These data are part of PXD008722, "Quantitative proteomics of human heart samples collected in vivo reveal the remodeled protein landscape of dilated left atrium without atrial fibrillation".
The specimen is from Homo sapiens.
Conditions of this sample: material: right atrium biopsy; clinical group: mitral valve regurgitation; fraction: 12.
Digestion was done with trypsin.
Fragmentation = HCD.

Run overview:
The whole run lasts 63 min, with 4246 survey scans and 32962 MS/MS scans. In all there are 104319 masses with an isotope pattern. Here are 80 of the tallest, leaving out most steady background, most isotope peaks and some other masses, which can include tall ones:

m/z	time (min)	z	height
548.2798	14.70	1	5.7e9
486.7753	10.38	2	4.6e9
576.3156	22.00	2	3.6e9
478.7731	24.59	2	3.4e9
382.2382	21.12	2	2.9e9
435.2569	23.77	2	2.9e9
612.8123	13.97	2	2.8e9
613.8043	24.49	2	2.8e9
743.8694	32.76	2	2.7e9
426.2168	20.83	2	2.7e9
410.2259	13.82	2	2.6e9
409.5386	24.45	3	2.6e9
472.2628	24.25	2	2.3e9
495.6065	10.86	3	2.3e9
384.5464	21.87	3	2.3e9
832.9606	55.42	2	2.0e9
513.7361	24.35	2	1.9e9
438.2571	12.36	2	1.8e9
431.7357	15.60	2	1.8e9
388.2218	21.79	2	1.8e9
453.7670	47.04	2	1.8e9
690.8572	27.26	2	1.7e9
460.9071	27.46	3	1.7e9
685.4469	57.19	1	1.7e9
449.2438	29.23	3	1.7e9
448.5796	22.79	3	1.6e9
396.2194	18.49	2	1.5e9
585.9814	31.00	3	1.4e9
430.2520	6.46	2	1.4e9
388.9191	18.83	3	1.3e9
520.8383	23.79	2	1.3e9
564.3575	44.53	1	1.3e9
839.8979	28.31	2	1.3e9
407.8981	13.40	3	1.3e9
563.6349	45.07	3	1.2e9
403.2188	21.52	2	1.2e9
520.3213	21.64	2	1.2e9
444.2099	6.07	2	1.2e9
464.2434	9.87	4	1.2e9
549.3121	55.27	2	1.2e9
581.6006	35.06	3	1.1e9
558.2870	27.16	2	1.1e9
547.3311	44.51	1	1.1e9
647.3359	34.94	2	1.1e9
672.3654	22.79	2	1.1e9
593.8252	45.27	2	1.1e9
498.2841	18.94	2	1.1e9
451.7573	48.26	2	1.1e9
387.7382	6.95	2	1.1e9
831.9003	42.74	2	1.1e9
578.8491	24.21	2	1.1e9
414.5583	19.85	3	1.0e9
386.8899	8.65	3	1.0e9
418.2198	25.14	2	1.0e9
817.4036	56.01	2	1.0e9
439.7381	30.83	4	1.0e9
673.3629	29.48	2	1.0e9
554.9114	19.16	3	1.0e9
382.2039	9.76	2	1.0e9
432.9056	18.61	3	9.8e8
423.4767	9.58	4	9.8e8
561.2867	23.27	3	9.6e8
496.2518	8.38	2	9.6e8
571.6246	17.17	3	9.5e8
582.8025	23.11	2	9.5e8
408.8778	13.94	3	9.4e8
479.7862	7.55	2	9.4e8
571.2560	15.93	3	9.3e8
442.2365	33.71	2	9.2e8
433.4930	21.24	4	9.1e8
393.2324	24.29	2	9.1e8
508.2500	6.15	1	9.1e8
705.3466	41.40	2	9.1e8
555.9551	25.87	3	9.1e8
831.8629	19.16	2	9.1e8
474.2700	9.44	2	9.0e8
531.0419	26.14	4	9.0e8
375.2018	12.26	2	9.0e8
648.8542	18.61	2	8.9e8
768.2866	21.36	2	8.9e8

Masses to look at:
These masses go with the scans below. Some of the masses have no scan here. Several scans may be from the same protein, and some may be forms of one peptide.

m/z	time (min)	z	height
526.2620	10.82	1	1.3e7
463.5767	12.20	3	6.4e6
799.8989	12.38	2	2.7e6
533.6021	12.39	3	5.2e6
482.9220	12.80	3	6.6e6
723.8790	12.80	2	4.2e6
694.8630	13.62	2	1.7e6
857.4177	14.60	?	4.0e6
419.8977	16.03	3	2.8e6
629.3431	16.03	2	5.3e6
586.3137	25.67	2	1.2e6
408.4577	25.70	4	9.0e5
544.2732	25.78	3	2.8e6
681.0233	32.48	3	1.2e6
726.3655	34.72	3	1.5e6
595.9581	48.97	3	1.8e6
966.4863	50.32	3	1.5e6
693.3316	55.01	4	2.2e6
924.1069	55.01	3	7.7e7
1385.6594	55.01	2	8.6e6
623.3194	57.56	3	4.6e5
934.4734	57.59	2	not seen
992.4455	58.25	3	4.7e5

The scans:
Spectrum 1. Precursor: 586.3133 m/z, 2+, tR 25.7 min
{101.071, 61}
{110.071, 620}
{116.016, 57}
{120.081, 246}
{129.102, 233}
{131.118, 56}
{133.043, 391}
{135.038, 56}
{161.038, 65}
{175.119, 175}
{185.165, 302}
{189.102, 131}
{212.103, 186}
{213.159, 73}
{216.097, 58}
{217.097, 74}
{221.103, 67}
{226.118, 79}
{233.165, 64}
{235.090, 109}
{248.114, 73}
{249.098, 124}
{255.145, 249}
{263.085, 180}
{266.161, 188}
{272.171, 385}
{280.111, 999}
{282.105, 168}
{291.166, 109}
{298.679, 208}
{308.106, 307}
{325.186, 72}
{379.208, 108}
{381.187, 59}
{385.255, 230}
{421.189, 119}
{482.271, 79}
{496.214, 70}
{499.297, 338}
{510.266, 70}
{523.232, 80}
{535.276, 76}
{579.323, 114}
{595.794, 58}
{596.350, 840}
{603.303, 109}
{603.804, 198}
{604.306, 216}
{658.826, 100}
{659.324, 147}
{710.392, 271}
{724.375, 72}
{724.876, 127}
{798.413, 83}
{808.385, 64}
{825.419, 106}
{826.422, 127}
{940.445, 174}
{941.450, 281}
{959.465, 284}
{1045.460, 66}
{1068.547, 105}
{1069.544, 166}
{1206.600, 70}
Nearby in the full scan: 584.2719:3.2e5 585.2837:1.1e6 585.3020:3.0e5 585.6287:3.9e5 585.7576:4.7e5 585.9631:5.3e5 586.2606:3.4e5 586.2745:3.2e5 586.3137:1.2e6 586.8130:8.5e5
Sequence: none found

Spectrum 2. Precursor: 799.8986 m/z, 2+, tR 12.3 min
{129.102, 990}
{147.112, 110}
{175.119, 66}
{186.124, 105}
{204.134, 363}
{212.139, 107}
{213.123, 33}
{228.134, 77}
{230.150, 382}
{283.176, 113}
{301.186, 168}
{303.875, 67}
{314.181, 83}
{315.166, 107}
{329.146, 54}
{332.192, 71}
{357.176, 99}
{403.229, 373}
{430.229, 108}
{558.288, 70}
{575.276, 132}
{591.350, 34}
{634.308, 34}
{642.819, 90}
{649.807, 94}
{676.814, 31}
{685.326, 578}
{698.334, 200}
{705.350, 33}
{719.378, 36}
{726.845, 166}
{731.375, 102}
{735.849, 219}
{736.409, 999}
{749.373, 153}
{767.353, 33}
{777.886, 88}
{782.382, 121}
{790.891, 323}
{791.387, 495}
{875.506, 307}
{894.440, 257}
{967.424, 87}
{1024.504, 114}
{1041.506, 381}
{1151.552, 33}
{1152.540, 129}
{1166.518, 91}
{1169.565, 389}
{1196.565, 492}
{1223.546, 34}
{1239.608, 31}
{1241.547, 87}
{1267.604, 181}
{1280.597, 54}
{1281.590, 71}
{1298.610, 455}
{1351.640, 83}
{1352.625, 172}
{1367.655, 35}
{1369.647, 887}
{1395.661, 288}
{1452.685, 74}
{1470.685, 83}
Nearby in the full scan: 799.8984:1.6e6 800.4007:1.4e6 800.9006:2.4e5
Sequence: TKAEQFYRGDAQGK
ID confidence: near certain
Peak identities:
  129.102 y1-H2O
  147.112 y1
  186.124 y2-H2O
  204.134 y2
  212.139 b2-H2O
  213.123 b2-NH3
  230.150 b2
  283.176 b3-H2O
  301.186 b3
  314.181 y3-H2O
  315.166 y3-NH3
  329.146 internal-AEQ
  332.192 y3
  403.229 y4
  430.229 b4
  558.288 b5
  575.276 y6
  634.308 b11^2
  649.807 y11^2
  676.814 y12-NH3^2
  685.326 y12^2
  698.334 b12^2
  705.350 b6
  726.845 b13^2
  731.375 y7
  749.373 y13^2
  790.891 p-H2O^2
  791.387 p-NH3^2
  894.440 y8
  1041.506 y9
  1151.552 y10-H2O
  1152.540 y10-NH3
  1169.565 y10
  1196.565 b10
  1239.608 a11
  1267.604 b11
  1280.597 y11-H2O
  1281.590 y11-NH3
  1298.610 y11
  1351.640 y12-H2O
  1352.625 y12-NH3
  1369.647 y12
  1395.661 b12
  1452.685 b13

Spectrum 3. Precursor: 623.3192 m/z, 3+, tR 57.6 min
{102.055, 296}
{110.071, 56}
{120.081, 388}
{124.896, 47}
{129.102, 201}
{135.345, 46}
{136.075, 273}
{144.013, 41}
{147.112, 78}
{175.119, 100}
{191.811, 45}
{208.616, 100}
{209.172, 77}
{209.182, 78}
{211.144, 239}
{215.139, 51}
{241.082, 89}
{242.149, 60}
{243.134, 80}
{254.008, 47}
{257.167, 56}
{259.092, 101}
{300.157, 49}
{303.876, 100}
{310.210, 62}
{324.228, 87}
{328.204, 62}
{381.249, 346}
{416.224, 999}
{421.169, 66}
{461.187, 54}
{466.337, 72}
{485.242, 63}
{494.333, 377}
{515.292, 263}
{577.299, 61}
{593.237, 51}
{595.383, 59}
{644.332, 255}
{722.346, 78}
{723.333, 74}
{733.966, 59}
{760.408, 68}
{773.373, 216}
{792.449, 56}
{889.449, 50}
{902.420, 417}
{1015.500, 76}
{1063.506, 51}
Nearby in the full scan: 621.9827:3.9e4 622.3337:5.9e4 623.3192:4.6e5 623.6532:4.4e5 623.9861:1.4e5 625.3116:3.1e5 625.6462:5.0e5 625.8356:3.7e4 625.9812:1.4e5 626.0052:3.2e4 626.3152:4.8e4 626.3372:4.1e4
Sequence: TSFIQYLLEQ[Deamidated]EVPGSR
ID confidence: near certain
Peak identities:
  102.055 immonium E
  120.081 immonium F
  136.075 immonium Y
  175.119 y1
  208.616 y4^2
  215.139 internal-LE-CO
  241.082 internal-EQ[Deamidated]-H2O
  242.149 internal-IQ
  243.134 internal-LE
  259.092 internal-EQ[Deamidated]
  416.224 y4
  515.292 y5
  577.299 b5
  644.332 y6
  722.346 b6-H2O
  723.333 b6-NH3
  773.373 y7
  902.420 y8
  1015.500 y9

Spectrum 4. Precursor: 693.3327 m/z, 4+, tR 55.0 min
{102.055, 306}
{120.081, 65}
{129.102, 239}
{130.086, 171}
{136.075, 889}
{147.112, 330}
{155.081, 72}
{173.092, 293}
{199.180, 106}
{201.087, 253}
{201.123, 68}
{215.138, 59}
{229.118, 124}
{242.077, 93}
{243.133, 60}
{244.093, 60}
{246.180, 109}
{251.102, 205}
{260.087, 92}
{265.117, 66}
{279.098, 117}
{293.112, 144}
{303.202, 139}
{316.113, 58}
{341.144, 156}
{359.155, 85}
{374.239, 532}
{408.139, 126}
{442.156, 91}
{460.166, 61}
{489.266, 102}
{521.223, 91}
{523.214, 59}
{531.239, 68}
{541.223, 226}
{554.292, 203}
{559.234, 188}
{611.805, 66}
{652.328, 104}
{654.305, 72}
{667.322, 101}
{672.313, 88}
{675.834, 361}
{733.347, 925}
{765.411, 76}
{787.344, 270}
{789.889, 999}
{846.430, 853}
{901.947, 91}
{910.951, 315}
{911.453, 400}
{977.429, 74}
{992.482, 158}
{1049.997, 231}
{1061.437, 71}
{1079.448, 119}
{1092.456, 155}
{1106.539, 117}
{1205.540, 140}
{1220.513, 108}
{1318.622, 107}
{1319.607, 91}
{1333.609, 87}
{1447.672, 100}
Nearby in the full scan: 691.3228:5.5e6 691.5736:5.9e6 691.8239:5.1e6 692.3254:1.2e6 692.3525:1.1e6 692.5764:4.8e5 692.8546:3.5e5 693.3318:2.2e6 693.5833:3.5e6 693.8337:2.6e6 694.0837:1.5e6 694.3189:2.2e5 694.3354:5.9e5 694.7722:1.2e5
Sequence: AEDGSVIDYELIDQDARDLYDAGVK
ID confidence: near certain
Peak identities:
  102.055 immonium E
  129.102 y1-H2O
  130.086 y1-NH3
  136.075 immonium Y
  147.112 y1
  173.092 a2
  201.087 b2
  201.123 internal-ID-CO
  215.138 internal-EL-CO
  229.118 internal-ID
  242.077 internal-DGS-H2O
  243.133 internal-EL
  244.093 internal-DQ
  246.180 y2
  251.102 internal-DY-CO
  260.087 internal-DGS
  265.117 internal-YE-CO
  279.098 internal-DY
  293.112 internal-YE
  303.202 y3
  316.113 b3
  359.155 internal-DGSV
  374.239 y4
  408.139 internal-DYE
  442.156 b5-H2O
  460.166 b5
  489.266 y5
  521.223 internal-IDYE
  531.239 a6
  541.223 b6-H2O
  554.292 y10^2
  559.234 b6
  611.805 y11^2
  652.328 y6
  654.305 b7-H2O
  667.322 y12-NH3^2
  672.313 b7
  675.834 y12^2
  733.347 y13^2
  765.411 y7
  787.344 b8
  789.889 y14^2
  846.430 y15^2
  901.947 y16-H2O^2
  910.951 y16^2
  911.453 y16^2 iso1
  992.482 y17^2
  1049.997 y18^2
  1061.437 b10-H2O
  1079.448 b10
  1106.539 y19^2
  1447.672 y13-H2O

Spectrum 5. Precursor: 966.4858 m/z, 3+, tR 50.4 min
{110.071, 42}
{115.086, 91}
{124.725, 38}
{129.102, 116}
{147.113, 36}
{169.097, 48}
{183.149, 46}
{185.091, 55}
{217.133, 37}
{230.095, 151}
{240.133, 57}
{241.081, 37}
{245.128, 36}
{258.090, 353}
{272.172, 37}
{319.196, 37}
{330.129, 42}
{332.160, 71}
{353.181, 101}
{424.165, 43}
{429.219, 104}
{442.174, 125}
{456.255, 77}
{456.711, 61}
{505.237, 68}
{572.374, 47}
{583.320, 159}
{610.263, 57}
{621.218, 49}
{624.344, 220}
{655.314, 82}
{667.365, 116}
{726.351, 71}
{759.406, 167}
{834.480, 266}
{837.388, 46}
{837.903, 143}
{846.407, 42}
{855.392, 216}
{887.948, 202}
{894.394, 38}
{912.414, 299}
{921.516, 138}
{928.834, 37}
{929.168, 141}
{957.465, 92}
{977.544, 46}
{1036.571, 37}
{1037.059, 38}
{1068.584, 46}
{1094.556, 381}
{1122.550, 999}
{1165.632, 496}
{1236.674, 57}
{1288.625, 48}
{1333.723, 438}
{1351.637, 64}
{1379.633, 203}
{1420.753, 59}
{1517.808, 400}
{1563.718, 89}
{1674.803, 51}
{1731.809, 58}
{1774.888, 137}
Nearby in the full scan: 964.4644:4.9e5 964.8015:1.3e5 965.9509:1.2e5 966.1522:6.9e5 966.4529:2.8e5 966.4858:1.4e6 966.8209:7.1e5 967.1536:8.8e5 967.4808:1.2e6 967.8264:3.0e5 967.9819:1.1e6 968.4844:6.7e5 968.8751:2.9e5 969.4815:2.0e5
Sequence: RGSGAPEAEGPLPC[Carbamidomethyl]PSPAPFSPLPAPSPR picked at isotope +1
ID confidence: near certain
Peak identities:
  169.097 internal-AP
  185.091 internal-PS
  217.133 internal-PF-CO
  230.095 internal-PC[Carbamidomethyl]-CO
  245.128 internal-PF
  258.090 internal-PC[Carbamidomethyl]
  272.172 y2
  330.129 internal-EAE
  332.160 internal-PFS
  353.181 internal-PSPA
  429.219 b5
  442.174 internal-PC[Carbamidomethyl]PS
  456.255 y4
  456.711 b10^2
  505.237 b11^2
  583.320 y11^2
  610.263 internal-PC[Carbamidomethyl]PSPA
  624.344 y6
  655.314 b7
  667.365 y13^2
  726.351 b8
  759.406 y15^2
  834.480 y8
  837.388 b9-H2O
  855.392 b9
  887.948 y17^2
  912.414 b10
  921.516 y9
  1068.584 y10
  1094.556 a12
  1122.550 b12
  1165.632 y11
  1236.674 y12
  1333.723 y13
  1351.637 a14
  1379.633 b14
  1420.753 y14
  1517.808 y15
  1563.718 b16
  1731.809 b18
  1774.888 y17

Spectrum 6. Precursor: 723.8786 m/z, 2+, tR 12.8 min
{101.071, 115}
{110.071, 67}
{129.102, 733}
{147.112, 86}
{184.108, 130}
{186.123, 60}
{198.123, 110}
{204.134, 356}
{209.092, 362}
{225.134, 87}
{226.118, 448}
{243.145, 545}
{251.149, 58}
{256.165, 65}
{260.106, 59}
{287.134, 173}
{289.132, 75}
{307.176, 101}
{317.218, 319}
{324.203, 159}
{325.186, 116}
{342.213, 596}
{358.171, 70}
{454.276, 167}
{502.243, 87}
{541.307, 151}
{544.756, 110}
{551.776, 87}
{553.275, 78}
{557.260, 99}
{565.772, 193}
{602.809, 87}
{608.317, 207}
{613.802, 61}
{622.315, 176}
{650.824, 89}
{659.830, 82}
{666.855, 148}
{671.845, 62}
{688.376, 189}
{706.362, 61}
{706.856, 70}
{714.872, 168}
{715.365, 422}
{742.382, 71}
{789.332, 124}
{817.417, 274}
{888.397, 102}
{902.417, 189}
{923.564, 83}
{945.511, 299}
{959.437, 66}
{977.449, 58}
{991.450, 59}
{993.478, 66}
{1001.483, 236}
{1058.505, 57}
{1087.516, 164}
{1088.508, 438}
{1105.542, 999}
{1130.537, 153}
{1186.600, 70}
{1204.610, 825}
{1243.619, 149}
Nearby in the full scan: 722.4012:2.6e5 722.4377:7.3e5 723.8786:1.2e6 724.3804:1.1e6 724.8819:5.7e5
Sequence: NKVC[Carbamidomethyl]KEFSHLGK
ID confidence: near certain
Peak identities:
  110.071 immonium H
  129.102 y1-H2O
  147.112 y1
  186.123 y2-H2O
  204.134 y2
  225.134 b2-H2O
  226.118 b2-NH3
  243.145 b2
  251.149 internal-HL
  260.106 internal-VC[Carbamidomethyl]
  289.132 internal-C[Carbamidomethyl]K
  317.218 y3
  324.203 b3-H2O
  325.186 b3-NH3
  342.213 b3
  454.276 y4
  502.243 b4
  541.307 y5
  544.756 y9-NH3^2
  553.275 y9^2
  557.260 b9-NH3^2
  565.772 b9^2
  602.809 y10^2
  613.802 b10-NH3^2
  622.315 b10^2
  650.824 b11^2
  666.855 y11^2
  688.376 y6
  714.872 p-H2O^2
  715.365 p-NH3^2
  817.417 y7
  945.511 y8
  993.478 b8
  1088.508 y9-NH3
  1105.542 y9
  1130.537 b9
  1186.600 y10-H2O
  1204.610 y10
  1243.619 b10

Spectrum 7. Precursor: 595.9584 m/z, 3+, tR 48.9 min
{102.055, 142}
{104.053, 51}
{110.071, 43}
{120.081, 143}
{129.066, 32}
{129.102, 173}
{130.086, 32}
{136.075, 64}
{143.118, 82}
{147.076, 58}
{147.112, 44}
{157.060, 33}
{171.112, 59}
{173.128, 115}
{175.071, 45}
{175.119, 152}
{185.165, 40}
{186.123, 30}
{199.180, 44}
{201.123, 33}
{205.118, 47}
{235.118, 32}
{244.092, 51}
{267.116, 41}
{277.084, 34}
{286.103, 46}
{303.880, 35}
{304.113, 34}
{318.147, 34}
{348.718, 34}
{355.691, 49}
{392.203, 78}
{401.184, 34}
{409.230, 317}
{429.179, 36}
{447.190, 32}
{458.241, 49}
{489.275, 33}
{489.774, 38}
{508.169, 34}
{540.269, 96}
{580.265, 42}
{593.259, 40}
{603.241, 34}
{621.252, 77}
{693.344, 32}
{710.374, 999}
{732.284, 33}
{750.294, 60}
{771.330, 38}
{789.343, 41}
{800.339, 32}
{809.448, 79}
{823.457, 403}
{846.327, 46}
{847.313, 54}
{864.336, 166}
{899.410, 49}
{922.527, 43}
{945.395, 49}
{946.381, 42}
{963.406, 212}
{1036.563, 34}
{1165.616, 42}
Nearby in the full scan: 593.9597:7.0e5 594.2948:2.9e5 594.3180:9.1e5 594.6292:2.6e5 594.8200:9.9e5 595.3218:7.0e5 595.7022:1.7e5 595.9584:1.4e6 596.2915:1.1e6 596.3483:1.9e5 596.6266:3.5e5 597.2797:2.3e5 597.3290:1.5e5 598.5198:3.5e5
Sequence: SSEM[Oxidation]GIENVILGMPHR
ID confidence: near certain
Peak identities:
  102.055 immonium E
  104.053 immonium M
  110.071 immonium H
  143.118 internal-GI-CO
  147.076 a2
  157.060 b2-H2O
  171.112 internal-GI
  175.071 b2
  175.119 y1
  205.118 y3^2
  235.118 internal-PH
  244.092 internal-EN
  277.084 internal-EM[Oxidation]
  286.103 b3-H2O
  304.113 b3
  318.147 internal-M[Oxidation]GI
  355.691 y6^2
  392.203 y3-NH3
  409.230 y3
  447.190 internal-EM[Oxidation]GI
  508.169 b5
  540.269 y4
  580.265 y5-NH3
  593.259 a6
  603.241 b6-H2O
  621.252 b6
  693.344 y6-NH3
  710.374 y6
  732.284 b7-H2O
  750.294 b7
  800.339 b8-CH4SO
  823.457 y7
  846.327 b8-H2O
  847.313 b8-NH3
  864.336 b8
  899.410 b9-CH4SO
  922.527 y8
  945.395 b9-H2O
  946.381 b9-NH3
  963.406 b9
  1036.563 y9
  1165.616 y10

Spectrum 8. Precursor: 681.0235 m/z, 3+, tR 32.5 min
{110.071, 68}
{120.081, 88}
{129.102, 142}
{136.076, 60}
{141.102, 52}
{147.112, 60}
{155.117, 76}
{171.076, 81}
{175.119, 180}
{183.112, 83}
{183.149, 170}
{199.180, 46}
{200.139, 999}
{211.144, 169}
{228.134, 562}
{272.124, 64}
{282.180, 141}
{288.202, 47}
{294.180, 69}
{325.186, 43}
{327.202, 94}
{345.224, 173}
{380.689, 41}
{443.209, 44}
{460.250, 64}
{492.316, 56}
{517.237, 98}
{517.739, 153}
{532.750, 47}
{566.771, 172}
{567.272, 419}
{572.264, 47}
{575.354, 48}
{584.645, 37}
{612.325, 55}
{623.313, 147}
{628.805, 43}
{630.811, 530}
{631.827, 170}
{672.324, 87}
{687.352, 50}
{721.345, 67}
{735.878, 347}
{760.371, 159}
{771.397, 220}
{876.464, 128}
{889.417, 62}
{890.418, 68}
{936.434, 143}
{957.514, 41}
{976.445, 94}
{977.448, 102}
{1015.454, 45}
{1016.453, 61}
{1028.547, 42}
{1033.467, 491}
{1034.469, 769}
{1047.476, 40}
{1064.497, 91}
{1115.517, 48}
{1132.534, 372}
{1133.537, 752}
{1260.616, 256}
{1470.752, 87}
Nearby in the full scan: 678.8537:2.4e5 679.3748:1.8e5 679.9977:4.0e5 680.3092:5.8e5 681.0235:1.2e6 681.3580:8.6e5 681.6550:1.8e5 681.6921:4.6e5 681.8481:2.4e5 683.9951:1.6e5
Sequence: TSTPLAPLPVQSQSDTKDR
ID confidence: near certain
Peak identities:
  171.076 b2-H2O
  175.119 y1
  272.124 b3-H2O
  282.180 internal-PLA
  325.186 internal-PVQ
  492.316 internal-PLAPL
  532.750 y9^2
  584.645 y16^3
  630.811 y11^2
  687.352 y12^2
  721.345 y6
  735.878 y13^2
  771.397 y14^2
  876.464 b17^2
  936.434 y8
  1047.476 y9-NH3
  1064.497 y9
  1260.616 y11
  1470.752 y13

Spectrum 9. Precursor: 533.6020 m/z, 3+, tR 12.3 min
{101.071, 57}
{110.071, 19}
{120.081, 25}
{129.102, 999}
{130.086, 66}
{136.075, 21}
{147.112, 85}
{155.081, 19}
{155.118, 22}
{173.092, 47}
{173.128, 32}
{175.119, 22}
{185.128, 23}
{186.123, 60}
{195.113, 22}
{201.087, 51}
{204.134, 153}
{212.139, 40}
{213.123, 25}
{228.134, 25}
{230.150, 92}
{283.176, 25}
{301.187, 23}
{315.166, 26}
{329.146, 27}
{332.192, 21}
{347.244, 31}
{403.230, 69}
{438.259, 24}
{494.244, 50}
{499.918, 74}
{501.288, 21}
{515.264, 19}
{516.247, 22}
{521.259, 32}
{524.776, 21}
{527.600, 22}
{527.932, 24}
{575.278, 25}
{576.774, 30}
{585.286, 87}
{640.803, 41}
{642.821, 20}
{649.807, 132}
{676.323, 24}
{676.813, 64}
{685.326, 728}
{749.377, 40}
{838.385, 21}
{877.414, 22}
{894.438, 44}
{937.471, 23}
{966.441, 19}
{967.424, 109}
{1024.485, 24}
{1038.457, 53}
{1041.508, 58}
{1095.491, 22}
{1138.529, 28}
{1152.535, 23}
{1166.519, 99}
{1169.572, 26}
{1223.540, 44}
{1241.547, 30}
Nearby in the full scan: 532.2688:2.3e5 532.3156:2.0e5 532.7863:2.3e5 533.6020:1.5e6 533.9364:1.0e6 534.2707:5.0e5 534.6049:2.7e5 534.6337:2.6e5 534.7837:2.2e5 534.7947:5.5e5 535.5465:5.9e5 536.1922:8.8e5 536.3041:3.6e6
Same neutral mass as scan 2, at another charge and at about the same time. Shared peaks include that scan's y4, y6, y8, y9, y10, y11^2, y12^2 and y13^2.
Sequence: TKAEQFYRGDAQGK
ID confidence: near certain
Peak identities:
  101.071 immonium Q
  120.081 immonium F
  129.102 y1-H2O
  130.086 y1-NH3
  136.075 immonium Y
  147.112 y1
  173.092 internal-AE-CO
  186.123 y2-H2O
  201.087 internal-AE
  204.134 y2
  212.139 b2-H2O
  213.123 b2-NH3
  230.150 b2
  283.176 b3-H2O
  301.187 b3
  315.166 y3-NH3
  329.146 internal-AEQ
  332.192 y3
  403.230 y4
  499.918 y13^3
  521.259 y9^2
  527.600 p-H2O^3
  527.932 p-NH3^3
  575.278 y6
  576.774 y10-NH3^2
  585.286 y10^2
  640.803 y11-H2O^2
  649.807 y11^2
  676.323 y12-H2O^2
  676.813 y12-NH3^2
  685.326 y12^2
  749.377 y13^2
  877.414 y8-NH3
  894.438 y8
  1024.485 y9-NH3
  1041.508 y9
  1152.535 y10-NH3
  1169.572 y10

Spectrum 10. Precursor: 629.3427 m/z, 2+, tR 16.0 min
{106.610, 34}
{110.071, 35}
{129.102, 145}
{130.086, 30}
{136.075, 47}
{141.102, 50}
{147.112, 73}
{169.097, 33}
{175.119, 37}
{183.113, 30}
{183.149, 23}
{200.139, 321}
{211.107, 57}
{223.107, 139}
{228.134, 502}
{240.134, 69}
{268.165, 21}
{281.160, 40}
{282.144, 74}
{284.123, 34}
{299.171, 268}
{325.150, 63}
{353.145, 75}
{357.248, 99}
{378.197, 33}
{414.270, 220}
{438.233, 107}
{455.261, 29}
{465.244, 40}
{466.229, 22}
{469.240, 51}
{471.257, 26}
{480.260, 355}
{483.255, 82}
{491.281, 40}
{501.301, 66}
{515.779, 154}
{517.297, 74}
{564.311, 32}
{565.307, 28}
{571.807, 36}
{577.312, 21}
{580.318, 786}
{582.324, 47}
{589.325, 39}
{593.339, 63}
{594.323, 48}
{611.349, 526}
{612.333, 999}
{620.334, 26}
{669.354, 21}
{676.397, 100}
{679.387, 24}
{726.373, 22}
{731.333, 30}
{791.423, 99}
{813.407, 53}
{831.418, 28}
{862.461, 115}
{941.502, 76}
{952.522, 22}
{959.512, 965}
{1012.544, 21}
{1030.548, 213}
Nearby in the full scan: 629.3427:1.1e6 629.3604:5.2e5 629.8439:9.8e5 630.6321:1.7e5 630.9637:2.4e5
Sequence: NLAPADGKLSGSK
ID confidence: near certain
Peak identities:
  129.102 y1-H2O
  130.086 y1-NH3
  141.102 internal-AP-CO
  147.112 y1
  169.097 internal-AP
  200.139 a2
  211.107 b2-NH3
  228.134 b2
  240.134 internal-APA
  281.160 b3-H2O
  282.144 b3-NH3
  284.123 internal-PAD
  299.171 b3
  378.197 y4
  469.240 internal-PADGK
  471.257 y10-H2O^2
  480.260 y10^2
  491.281 y5
  515.779 y11^2
  582.324 internal-PADGKL
  620.334 p-H2O^2
  676.397 y7
  791.423 y8
  862.461 y9
  941.502 y10-H2O
  959.512 y10
  1012.544 y11-H2O
  1030.548 y11

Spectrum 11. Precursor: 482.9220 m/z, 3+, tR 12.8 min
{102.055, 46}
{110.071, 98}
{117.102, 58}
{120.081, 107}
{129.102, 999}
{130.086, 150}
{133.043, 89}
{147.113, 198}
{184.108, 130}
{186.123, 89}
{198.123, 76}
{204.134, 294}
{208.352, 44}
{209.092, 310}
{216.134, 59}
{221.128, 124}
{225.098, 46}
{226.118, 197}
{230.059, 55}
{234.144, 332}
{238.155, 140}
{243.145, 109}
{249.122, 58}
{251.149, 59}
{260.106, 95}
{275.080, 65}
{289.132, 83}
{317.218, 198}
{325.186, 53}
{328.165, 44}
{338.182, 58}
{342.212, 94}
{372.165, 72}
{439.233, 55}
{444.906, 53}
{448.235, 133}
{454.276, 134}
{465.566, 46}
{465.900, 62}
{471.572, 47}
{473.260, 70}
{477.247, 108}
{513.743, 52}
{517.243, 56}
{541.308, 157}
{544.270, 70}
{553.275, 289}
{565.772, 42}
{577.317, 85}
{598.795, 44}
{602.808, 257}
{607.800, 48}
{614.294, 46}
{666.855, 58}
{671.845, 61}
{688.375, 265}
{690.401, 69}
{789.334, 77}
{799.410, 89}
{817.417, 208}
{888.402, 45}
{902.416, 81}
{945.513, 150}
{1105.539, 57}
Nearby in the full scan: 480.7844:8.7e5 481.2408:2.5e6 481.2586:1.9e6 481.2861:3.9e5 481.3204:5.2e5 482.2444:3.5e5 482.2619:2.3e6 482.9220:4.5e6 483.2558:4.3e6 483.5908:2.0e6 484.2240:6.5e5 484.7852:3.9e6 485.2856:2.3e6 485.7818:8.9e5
The same neutral mass as scan 6, at another charge and at about the same time. Shared peaks include that scan's y5, y6, y7, y8, y9, y9^2, y10^2 and y11^2.
Sequence: NKVC[Carbamidomethyl]KEFSHLGK
ID confidence: near certain
Peak identities:
  102.055 immonium E
  110.071 immonium H
  120.081 immonium F
  129.102 y1-H2O
  130.086 y1-NH3
  133.043 immonium C(cam)
  147.113 y1
  186.123 y2-H2O
  204.134 y2
  225.098 internal-SH
  226.118 b2-NH3
  243.145 b2
  251.149 internal-HL
  260.106 internal-VC[Carbamidomethyl]
  289.132 internal-C[Carbamidomethyl]K
  317.218 y3
  325.186 b3-NH3
  338.182 internal-SHL
  342.212 b3
  372.165 internal-FSH
  444.906 y11^3
  454.276 y4
  473.260 y8^2
  477.247 p-NH3^3
  517.243 internal-VC[Carbamidomethyl]KE
  541.308 y5
  544.270 y9-H2O^2
  553.275 y9^2
  565.772 b9^2
  602.808 y10^2
  666.855 y11^2
  688.375 y6
  799.410 y7-H2O
  817.417 y7
  945.513 y8
  1105.539 y9

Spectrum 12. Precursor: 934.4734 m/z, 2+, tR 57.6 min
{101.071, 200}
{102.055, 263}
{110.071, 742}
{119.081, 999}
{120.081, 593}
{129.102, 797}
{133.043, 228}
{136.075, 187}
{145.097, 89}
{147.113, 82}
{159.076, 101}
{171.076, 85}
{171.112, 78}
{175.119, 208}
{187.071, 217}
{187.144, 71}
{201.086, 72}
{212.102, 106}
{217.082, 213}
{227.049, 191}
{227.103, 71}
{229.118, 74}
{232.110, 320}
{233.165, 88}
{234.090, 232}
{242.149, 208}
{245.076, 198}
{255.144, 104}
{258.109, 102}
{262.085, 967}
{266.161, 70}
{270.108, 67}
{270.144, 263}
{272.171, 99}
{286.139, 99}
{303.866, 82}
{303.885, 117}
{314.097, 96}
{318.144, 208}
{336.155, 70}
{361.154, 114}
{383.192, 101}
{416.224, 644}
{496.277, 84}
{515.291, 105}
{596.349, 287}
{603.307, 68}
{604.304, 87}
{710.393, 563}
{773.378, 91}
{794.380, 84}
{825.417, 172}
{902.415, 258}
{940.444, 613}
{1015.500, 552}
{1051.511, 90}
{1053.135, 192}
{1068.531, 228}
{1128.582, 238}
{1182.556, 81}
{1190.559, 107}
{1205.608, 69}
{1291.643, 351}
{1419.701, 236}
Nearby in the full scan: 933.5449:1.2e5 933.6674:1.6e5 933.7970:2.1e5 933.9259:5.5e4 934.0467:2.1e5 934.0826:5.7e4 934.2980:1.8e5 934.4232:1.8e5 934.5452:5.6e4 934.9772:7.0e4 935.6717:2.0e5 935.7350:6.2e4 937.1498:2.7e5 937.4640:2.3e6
The same neutral mass as scan 3, in a different charge state and at about the same time. Shared peaks include that scan's y1, y4, y5, y7, y8 and y9.
Sequence: TSFIQYLLEQ[Deamidated]EVPGSR
ID confidence: very likely
Peak identities:
  101.071 immonium Q
  102.055 immonium E
  120.081 immonium F
  136.075 immonium Y
  171.076 b2-H2O
  175.119 y1
  318.144 b3-H2O
  336.155 b3
  383.192 internal-EVPG
  416.224 y4
  515.291 y5
  773.378 y7
  902.415 y8
  1015.500 y9
  1128.582 y10
  1291.643 y11
  1419.701 y12

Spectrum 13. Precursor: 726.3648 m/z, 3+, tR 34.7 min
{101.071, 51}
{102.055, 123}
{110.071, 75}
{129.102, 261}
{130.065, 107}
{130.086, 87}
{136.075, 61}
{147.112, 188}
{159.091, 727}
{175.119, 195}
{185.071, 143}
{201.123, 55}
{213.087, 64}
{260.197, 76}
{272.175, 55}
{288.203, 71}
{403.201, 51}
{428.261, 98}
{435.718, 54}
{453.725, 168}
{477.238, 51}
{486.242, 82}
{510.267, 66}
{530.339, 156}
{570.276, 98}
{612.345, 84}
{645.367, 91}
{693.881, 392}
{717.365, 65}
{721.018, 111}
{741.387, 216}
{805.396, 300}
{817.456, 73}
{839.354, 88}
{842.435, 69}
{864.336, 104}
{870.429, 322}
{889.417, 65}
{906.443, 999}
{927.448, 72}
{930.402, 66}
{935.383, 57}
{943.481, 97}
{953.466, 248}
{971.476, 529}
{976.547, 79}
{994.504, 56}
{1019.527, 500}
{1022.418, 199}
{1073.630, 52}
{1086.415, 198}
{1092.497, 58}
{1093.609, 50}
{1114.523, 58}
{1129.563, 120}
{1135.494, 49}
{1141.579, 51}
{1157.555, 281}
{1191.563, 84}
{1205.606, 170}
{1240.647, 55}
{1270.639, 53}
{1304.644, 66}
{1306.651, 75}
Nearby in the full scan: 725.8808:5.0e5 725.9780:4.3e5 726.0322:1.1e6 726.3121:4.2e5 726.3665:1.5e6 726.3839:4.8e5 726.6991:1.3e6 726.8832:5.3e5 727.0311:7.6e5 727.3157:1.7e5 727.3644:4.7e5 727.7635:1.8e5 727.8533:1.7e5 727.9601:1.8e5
Sequence: RLASPSEETWITC[Carbamidomethyl]DNKIR picked at isotope +1
ID confidence: near certain
Peak identities:
  102.055 immonium E
  159.091 immonium W
  175.119 y1
  288.203 y2
  403.201 y6^2
  428.261 b4
  435.718 b8^2
  453.725 y7^2
  477.238 b9-H2O^2
  486.242 b9^2
  510.267 y8^2
  530.339 y4
  570.276 b10-H2O^2
  612.345 b6
  645.367 y5
  741.387 b7
  805.396 y6
  842.435 a8
  870.429 b8
  889.417 y7-NH3
  906.443 y7
  943.481 a9
  953.466 b9-H2O
  971.476 b9
  1019.527 y8
  1129.563 a10
  1157.555 b10
  1205.606 y9
  1270.639 b11
  1306.651 y10

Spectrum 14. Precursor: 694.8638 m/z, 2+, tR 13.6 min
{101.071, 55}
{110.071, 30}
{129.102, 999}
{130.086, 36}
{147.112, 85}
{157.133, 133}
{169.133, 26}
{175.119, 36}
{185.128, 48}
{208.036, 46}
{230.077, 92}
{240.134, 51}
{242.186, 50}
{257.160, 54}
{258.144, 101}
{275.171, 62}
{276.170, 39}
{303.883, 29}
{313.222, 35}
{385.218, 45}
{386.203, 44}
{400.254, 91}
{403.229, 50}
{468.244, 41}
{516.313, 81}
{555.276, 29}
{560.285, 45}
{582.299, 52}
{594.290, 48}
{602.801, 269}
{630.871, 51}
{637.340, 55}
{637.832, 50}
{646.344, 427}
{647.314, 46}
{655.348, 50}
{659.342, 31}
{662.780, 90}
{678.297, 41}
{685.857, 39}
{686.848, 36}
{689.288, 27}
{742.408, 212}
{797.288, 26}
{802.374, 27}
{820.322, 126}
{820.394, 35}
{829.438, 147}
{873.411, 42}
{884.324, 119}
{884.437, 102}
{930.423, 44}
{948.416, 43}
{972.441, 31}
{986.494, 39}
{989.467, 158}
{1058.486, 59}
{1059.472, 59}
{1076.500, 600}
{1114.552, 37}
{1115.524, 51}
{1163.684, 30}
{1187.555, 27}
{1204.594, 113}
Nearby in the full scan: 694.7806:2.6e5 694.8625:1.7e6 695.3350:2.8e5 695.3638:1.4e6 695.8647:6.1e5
Sequence: ALKSC[Carbamidomethyl]SPELQQK
ID confidence: near certain
Peak identities:
  101.071 immonium Q
  129.102 y1-H2O
  130.086 y1-NH3
  147.112 y1
  157.133 a2
  185.128 b2
  242.186 internal-LK
  257.160 y2-H2O
  258.144 y2-NH3
  275.171 y2
  313.222 b3
  385.218 y3-H2O
  386.203 y3-NH3
  400.254 b4
  403.229 y3
  468.244 internal-PELQ
  516.313 y4
  560.285 b5
  594.290 y10-NH3^2
  602.801 y10^2
  647.314 b6
  659.342 y11^2
  685.857 p-H2O^2
  742.408 y6
  829.438 y7
  873.411 b8
  972.441 y8-NH3
  986.494 b9
  989.467 y8
  1058.486 y9-H2O
  1059.472 y9-NH3
  1076.500 y9
  1114.552 b10
  1204.594 y10

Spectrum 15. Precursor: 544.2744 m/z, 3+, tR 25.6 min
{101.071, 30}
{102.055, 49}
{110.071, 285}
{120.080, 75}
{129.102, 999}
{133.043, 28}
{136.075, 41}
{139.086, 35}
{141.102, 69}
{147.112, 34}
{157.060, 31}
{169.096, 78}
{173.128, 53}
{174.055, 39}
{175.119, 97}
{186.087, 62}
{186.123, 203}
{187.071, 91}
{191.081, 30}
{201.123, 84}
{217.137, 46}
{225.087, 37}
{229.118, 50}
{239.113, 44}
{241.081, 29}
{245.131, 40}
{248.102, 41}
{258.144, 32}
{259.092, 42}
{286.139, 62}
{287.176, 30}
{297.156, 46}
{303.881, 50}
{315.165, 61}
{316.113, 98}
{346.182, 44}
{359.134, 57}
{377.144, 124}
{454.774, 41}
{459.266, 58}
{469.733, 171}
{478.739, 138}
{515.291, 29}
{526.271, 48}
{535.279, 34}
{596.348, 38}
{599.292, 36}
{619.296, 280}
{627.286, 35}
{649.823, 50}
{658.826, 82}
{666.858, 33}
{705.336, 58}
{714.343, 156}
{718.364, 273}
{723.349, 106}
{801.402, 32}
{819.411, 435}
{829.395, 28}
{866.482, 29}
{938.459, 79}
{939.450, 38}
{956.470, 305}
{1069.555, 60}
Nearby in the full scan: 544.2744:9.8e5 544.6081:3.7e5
Sequence: GKEGW[Trp->Kynurenin]IHTVC[Carbamidomethyl]INGR
ID confidence: very likely
Peak identities:
  102.055 immonium E
  110.071 immonium H
  133.043 immonium C(cam)
  169.096 b2-NH3
  173.128 internal-TV-CO
  175.119 y1
  186.123 b2
  187.071 internal-EG
  201.123 internal-TV
  239.113 internal-HT
  248.102 internal-GW[Trp->Kynurenin]
  258.144 internal-KE
  297.156 b3-H2O
  315.165 b3
  346.182 y3
  359.134 internal-EGW[Trp->Kynurenin]-H2O
  377.144 internal-EGW[Trp->Kynurenin]
  459.266 y4
  469.733 y8-H2O^2
  478.739 y8^2
  526.271 y9-H2O^2
  535.279 y9^2
  619.296 y5
  649.823 y11-H2O^2
  658.826 y11^2
  714.343 y12-H2O^2
  718.364 y6
  723.349 y12^2
  801.402 y7-H2O
  819.411 y7
  938.459 y8-H2O
  939.450 y8-NH3
  956.470 y8
  1069.555 y9

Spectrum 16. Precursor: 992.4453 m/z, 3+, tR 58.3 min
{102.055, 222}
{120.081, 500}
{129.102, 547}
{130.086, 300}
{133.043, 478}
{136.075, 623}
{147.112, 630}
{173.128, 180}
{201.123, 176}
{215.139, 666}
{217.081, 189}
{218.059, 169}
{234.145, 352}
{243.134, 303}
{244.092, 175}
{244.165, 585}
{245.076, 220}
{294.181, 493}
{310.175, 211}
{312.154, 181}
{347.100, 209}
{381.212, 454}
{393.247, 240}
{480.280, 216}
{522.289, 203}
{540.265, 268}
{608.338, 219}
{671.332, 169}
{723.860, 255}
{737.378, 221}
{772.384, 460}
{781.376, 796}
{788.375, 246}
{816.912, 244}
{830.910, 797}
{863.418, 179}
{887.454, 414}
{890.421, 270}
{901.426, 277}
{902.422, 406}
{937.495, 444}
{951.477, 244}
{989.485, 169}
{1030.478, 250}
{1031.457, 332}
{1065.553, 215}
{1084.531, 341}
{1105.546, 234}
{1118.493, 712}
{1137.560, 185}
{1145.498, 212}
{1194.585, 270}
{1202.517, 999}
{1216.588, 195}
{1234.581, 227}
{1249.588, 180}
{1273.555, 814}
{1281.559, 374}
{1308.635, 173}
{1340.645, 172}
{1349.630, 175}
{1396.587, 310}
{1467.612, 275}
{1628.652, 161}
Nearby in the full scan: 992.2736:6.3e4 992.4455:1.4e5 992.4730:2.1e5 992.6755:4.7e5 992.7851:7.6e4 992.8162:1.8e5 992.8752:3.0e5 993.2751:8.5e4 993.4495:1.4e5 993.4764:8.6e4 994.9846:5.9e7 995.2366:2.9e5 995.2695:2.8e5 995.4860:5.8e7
Sequence: ELSSFIDKGQELC[Carbamidomethyl]ADYSENTFTEYK picked at isotope +1
ID confidence: very likely
Peak identities:
  102.055 a1
  120.081 immonium F
  129.102 y1-H2O
  130.086 y1-NH3
  133.043 immonium C(cam)
  136.075 immonium Y
  147.112 y1
  215.139 a2
  243.134 b2
  310.175 y2
  312.154 b3-H2O
  347.100 internal-C[Carbamidomethyl]AD
  540.265 y4
  788.375 y6
  902.422 y7
  1031.457 y8
  1105.546 b10
  1118.493 y9
  1216.588 b11-H2O
  1234.581 b11
  1281.559 y10
  1396.587 y11
  1467.612 y12

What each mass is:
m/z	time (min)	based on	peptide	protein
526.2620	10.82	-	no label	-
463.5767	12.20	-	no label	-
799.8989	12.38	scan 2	TKAEQFYRGDAQGK	OGDHL
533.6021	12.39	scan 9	TKAEQFYRGDAQGK	OGDHL
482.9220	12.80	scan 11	NKVC[Carbamidomethyl]KEFSHLGK	GC
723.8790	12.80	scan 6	NKVC[Carbamidomethyl]KEFSHLGK	GC
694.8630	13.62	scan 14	ALKSC[Carbamidomethyl]SPELQQK	CBR1
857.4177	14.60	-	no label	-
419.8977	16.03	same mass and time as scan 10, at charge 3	NLAPADGKLSGSK	EHD2
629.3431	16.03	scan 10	NLAPADGKLSGSK	EHD2
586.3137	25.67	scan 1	no label	-
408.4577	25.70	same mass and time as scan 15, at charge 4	GKEGW[Trp->Kynurenin]IHTVC[Carbamidomethyl]INGR	CFH
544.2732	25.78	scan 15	GKEGW[Trp->Kynurenin]IHTVC[Carbamidomethyl]INGR	CFH
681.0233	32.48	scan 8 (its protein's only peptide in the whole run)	TSTPLAPLPVQSQSDTKDR	MICAL3 (rests on one peptide)
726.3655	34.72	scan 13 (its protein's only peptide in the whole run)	RLASPSEETWITC[Carbamidomethyl]DNKIR picked at isotope +1	CD163 (rests on one peptide)
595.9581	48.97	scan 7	SSEM[Oxidation]GIENVILGMPHR	OGDHL
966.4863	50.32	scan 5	RGSGAPEAEGPLPC[Carbamidomethyl]PSPAPFSPLPAPSPR picked at isotope +1	CAMK2B
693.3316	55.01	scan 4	AEDGSVIDYELIDQDARDLYDAGVK	ANXA2
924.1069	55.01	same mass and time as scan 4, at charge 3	AEDGSVIDYELIDQDARDLYDAGVK	ANXA2
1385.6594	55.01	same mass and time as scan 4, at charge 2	AEDGSVIDYELIDQDARDLYDAGVK	ANXA2
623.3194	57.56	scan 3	TSFIQYLLEQ[Deamidated]EVPGSR	EHD2
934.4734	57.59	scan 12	TSFIQYLLEQ[Deamidated]EVPGSR	EHD2
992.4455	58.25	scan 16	ELSSFIDKGQELC[Carbamidomethyl]ADYSENTFTEYK picked at isotope +1	GC

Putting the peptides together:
- Scans 2, 7 and 9: 2 peptides of 2-oxoglutarate dehydrogenase-like, mitochondrial (OGDHL, Q9ULD0). These scans cover residues 284-299 and 375-388 of its 1010 residues.
- Scans 3, 10 and 12: 2 peptides of EH domain-containing protein 2 (EHD2, Q9NZN4). These scans cover residues 72-87 and 459-471 of its 543 residues.
- Scans 6, 11 and 16: 2 peptides of Vitamin D-binding protein (GC, P02774). These scans cover residues 26-37 and 395-419 of its 474 residues.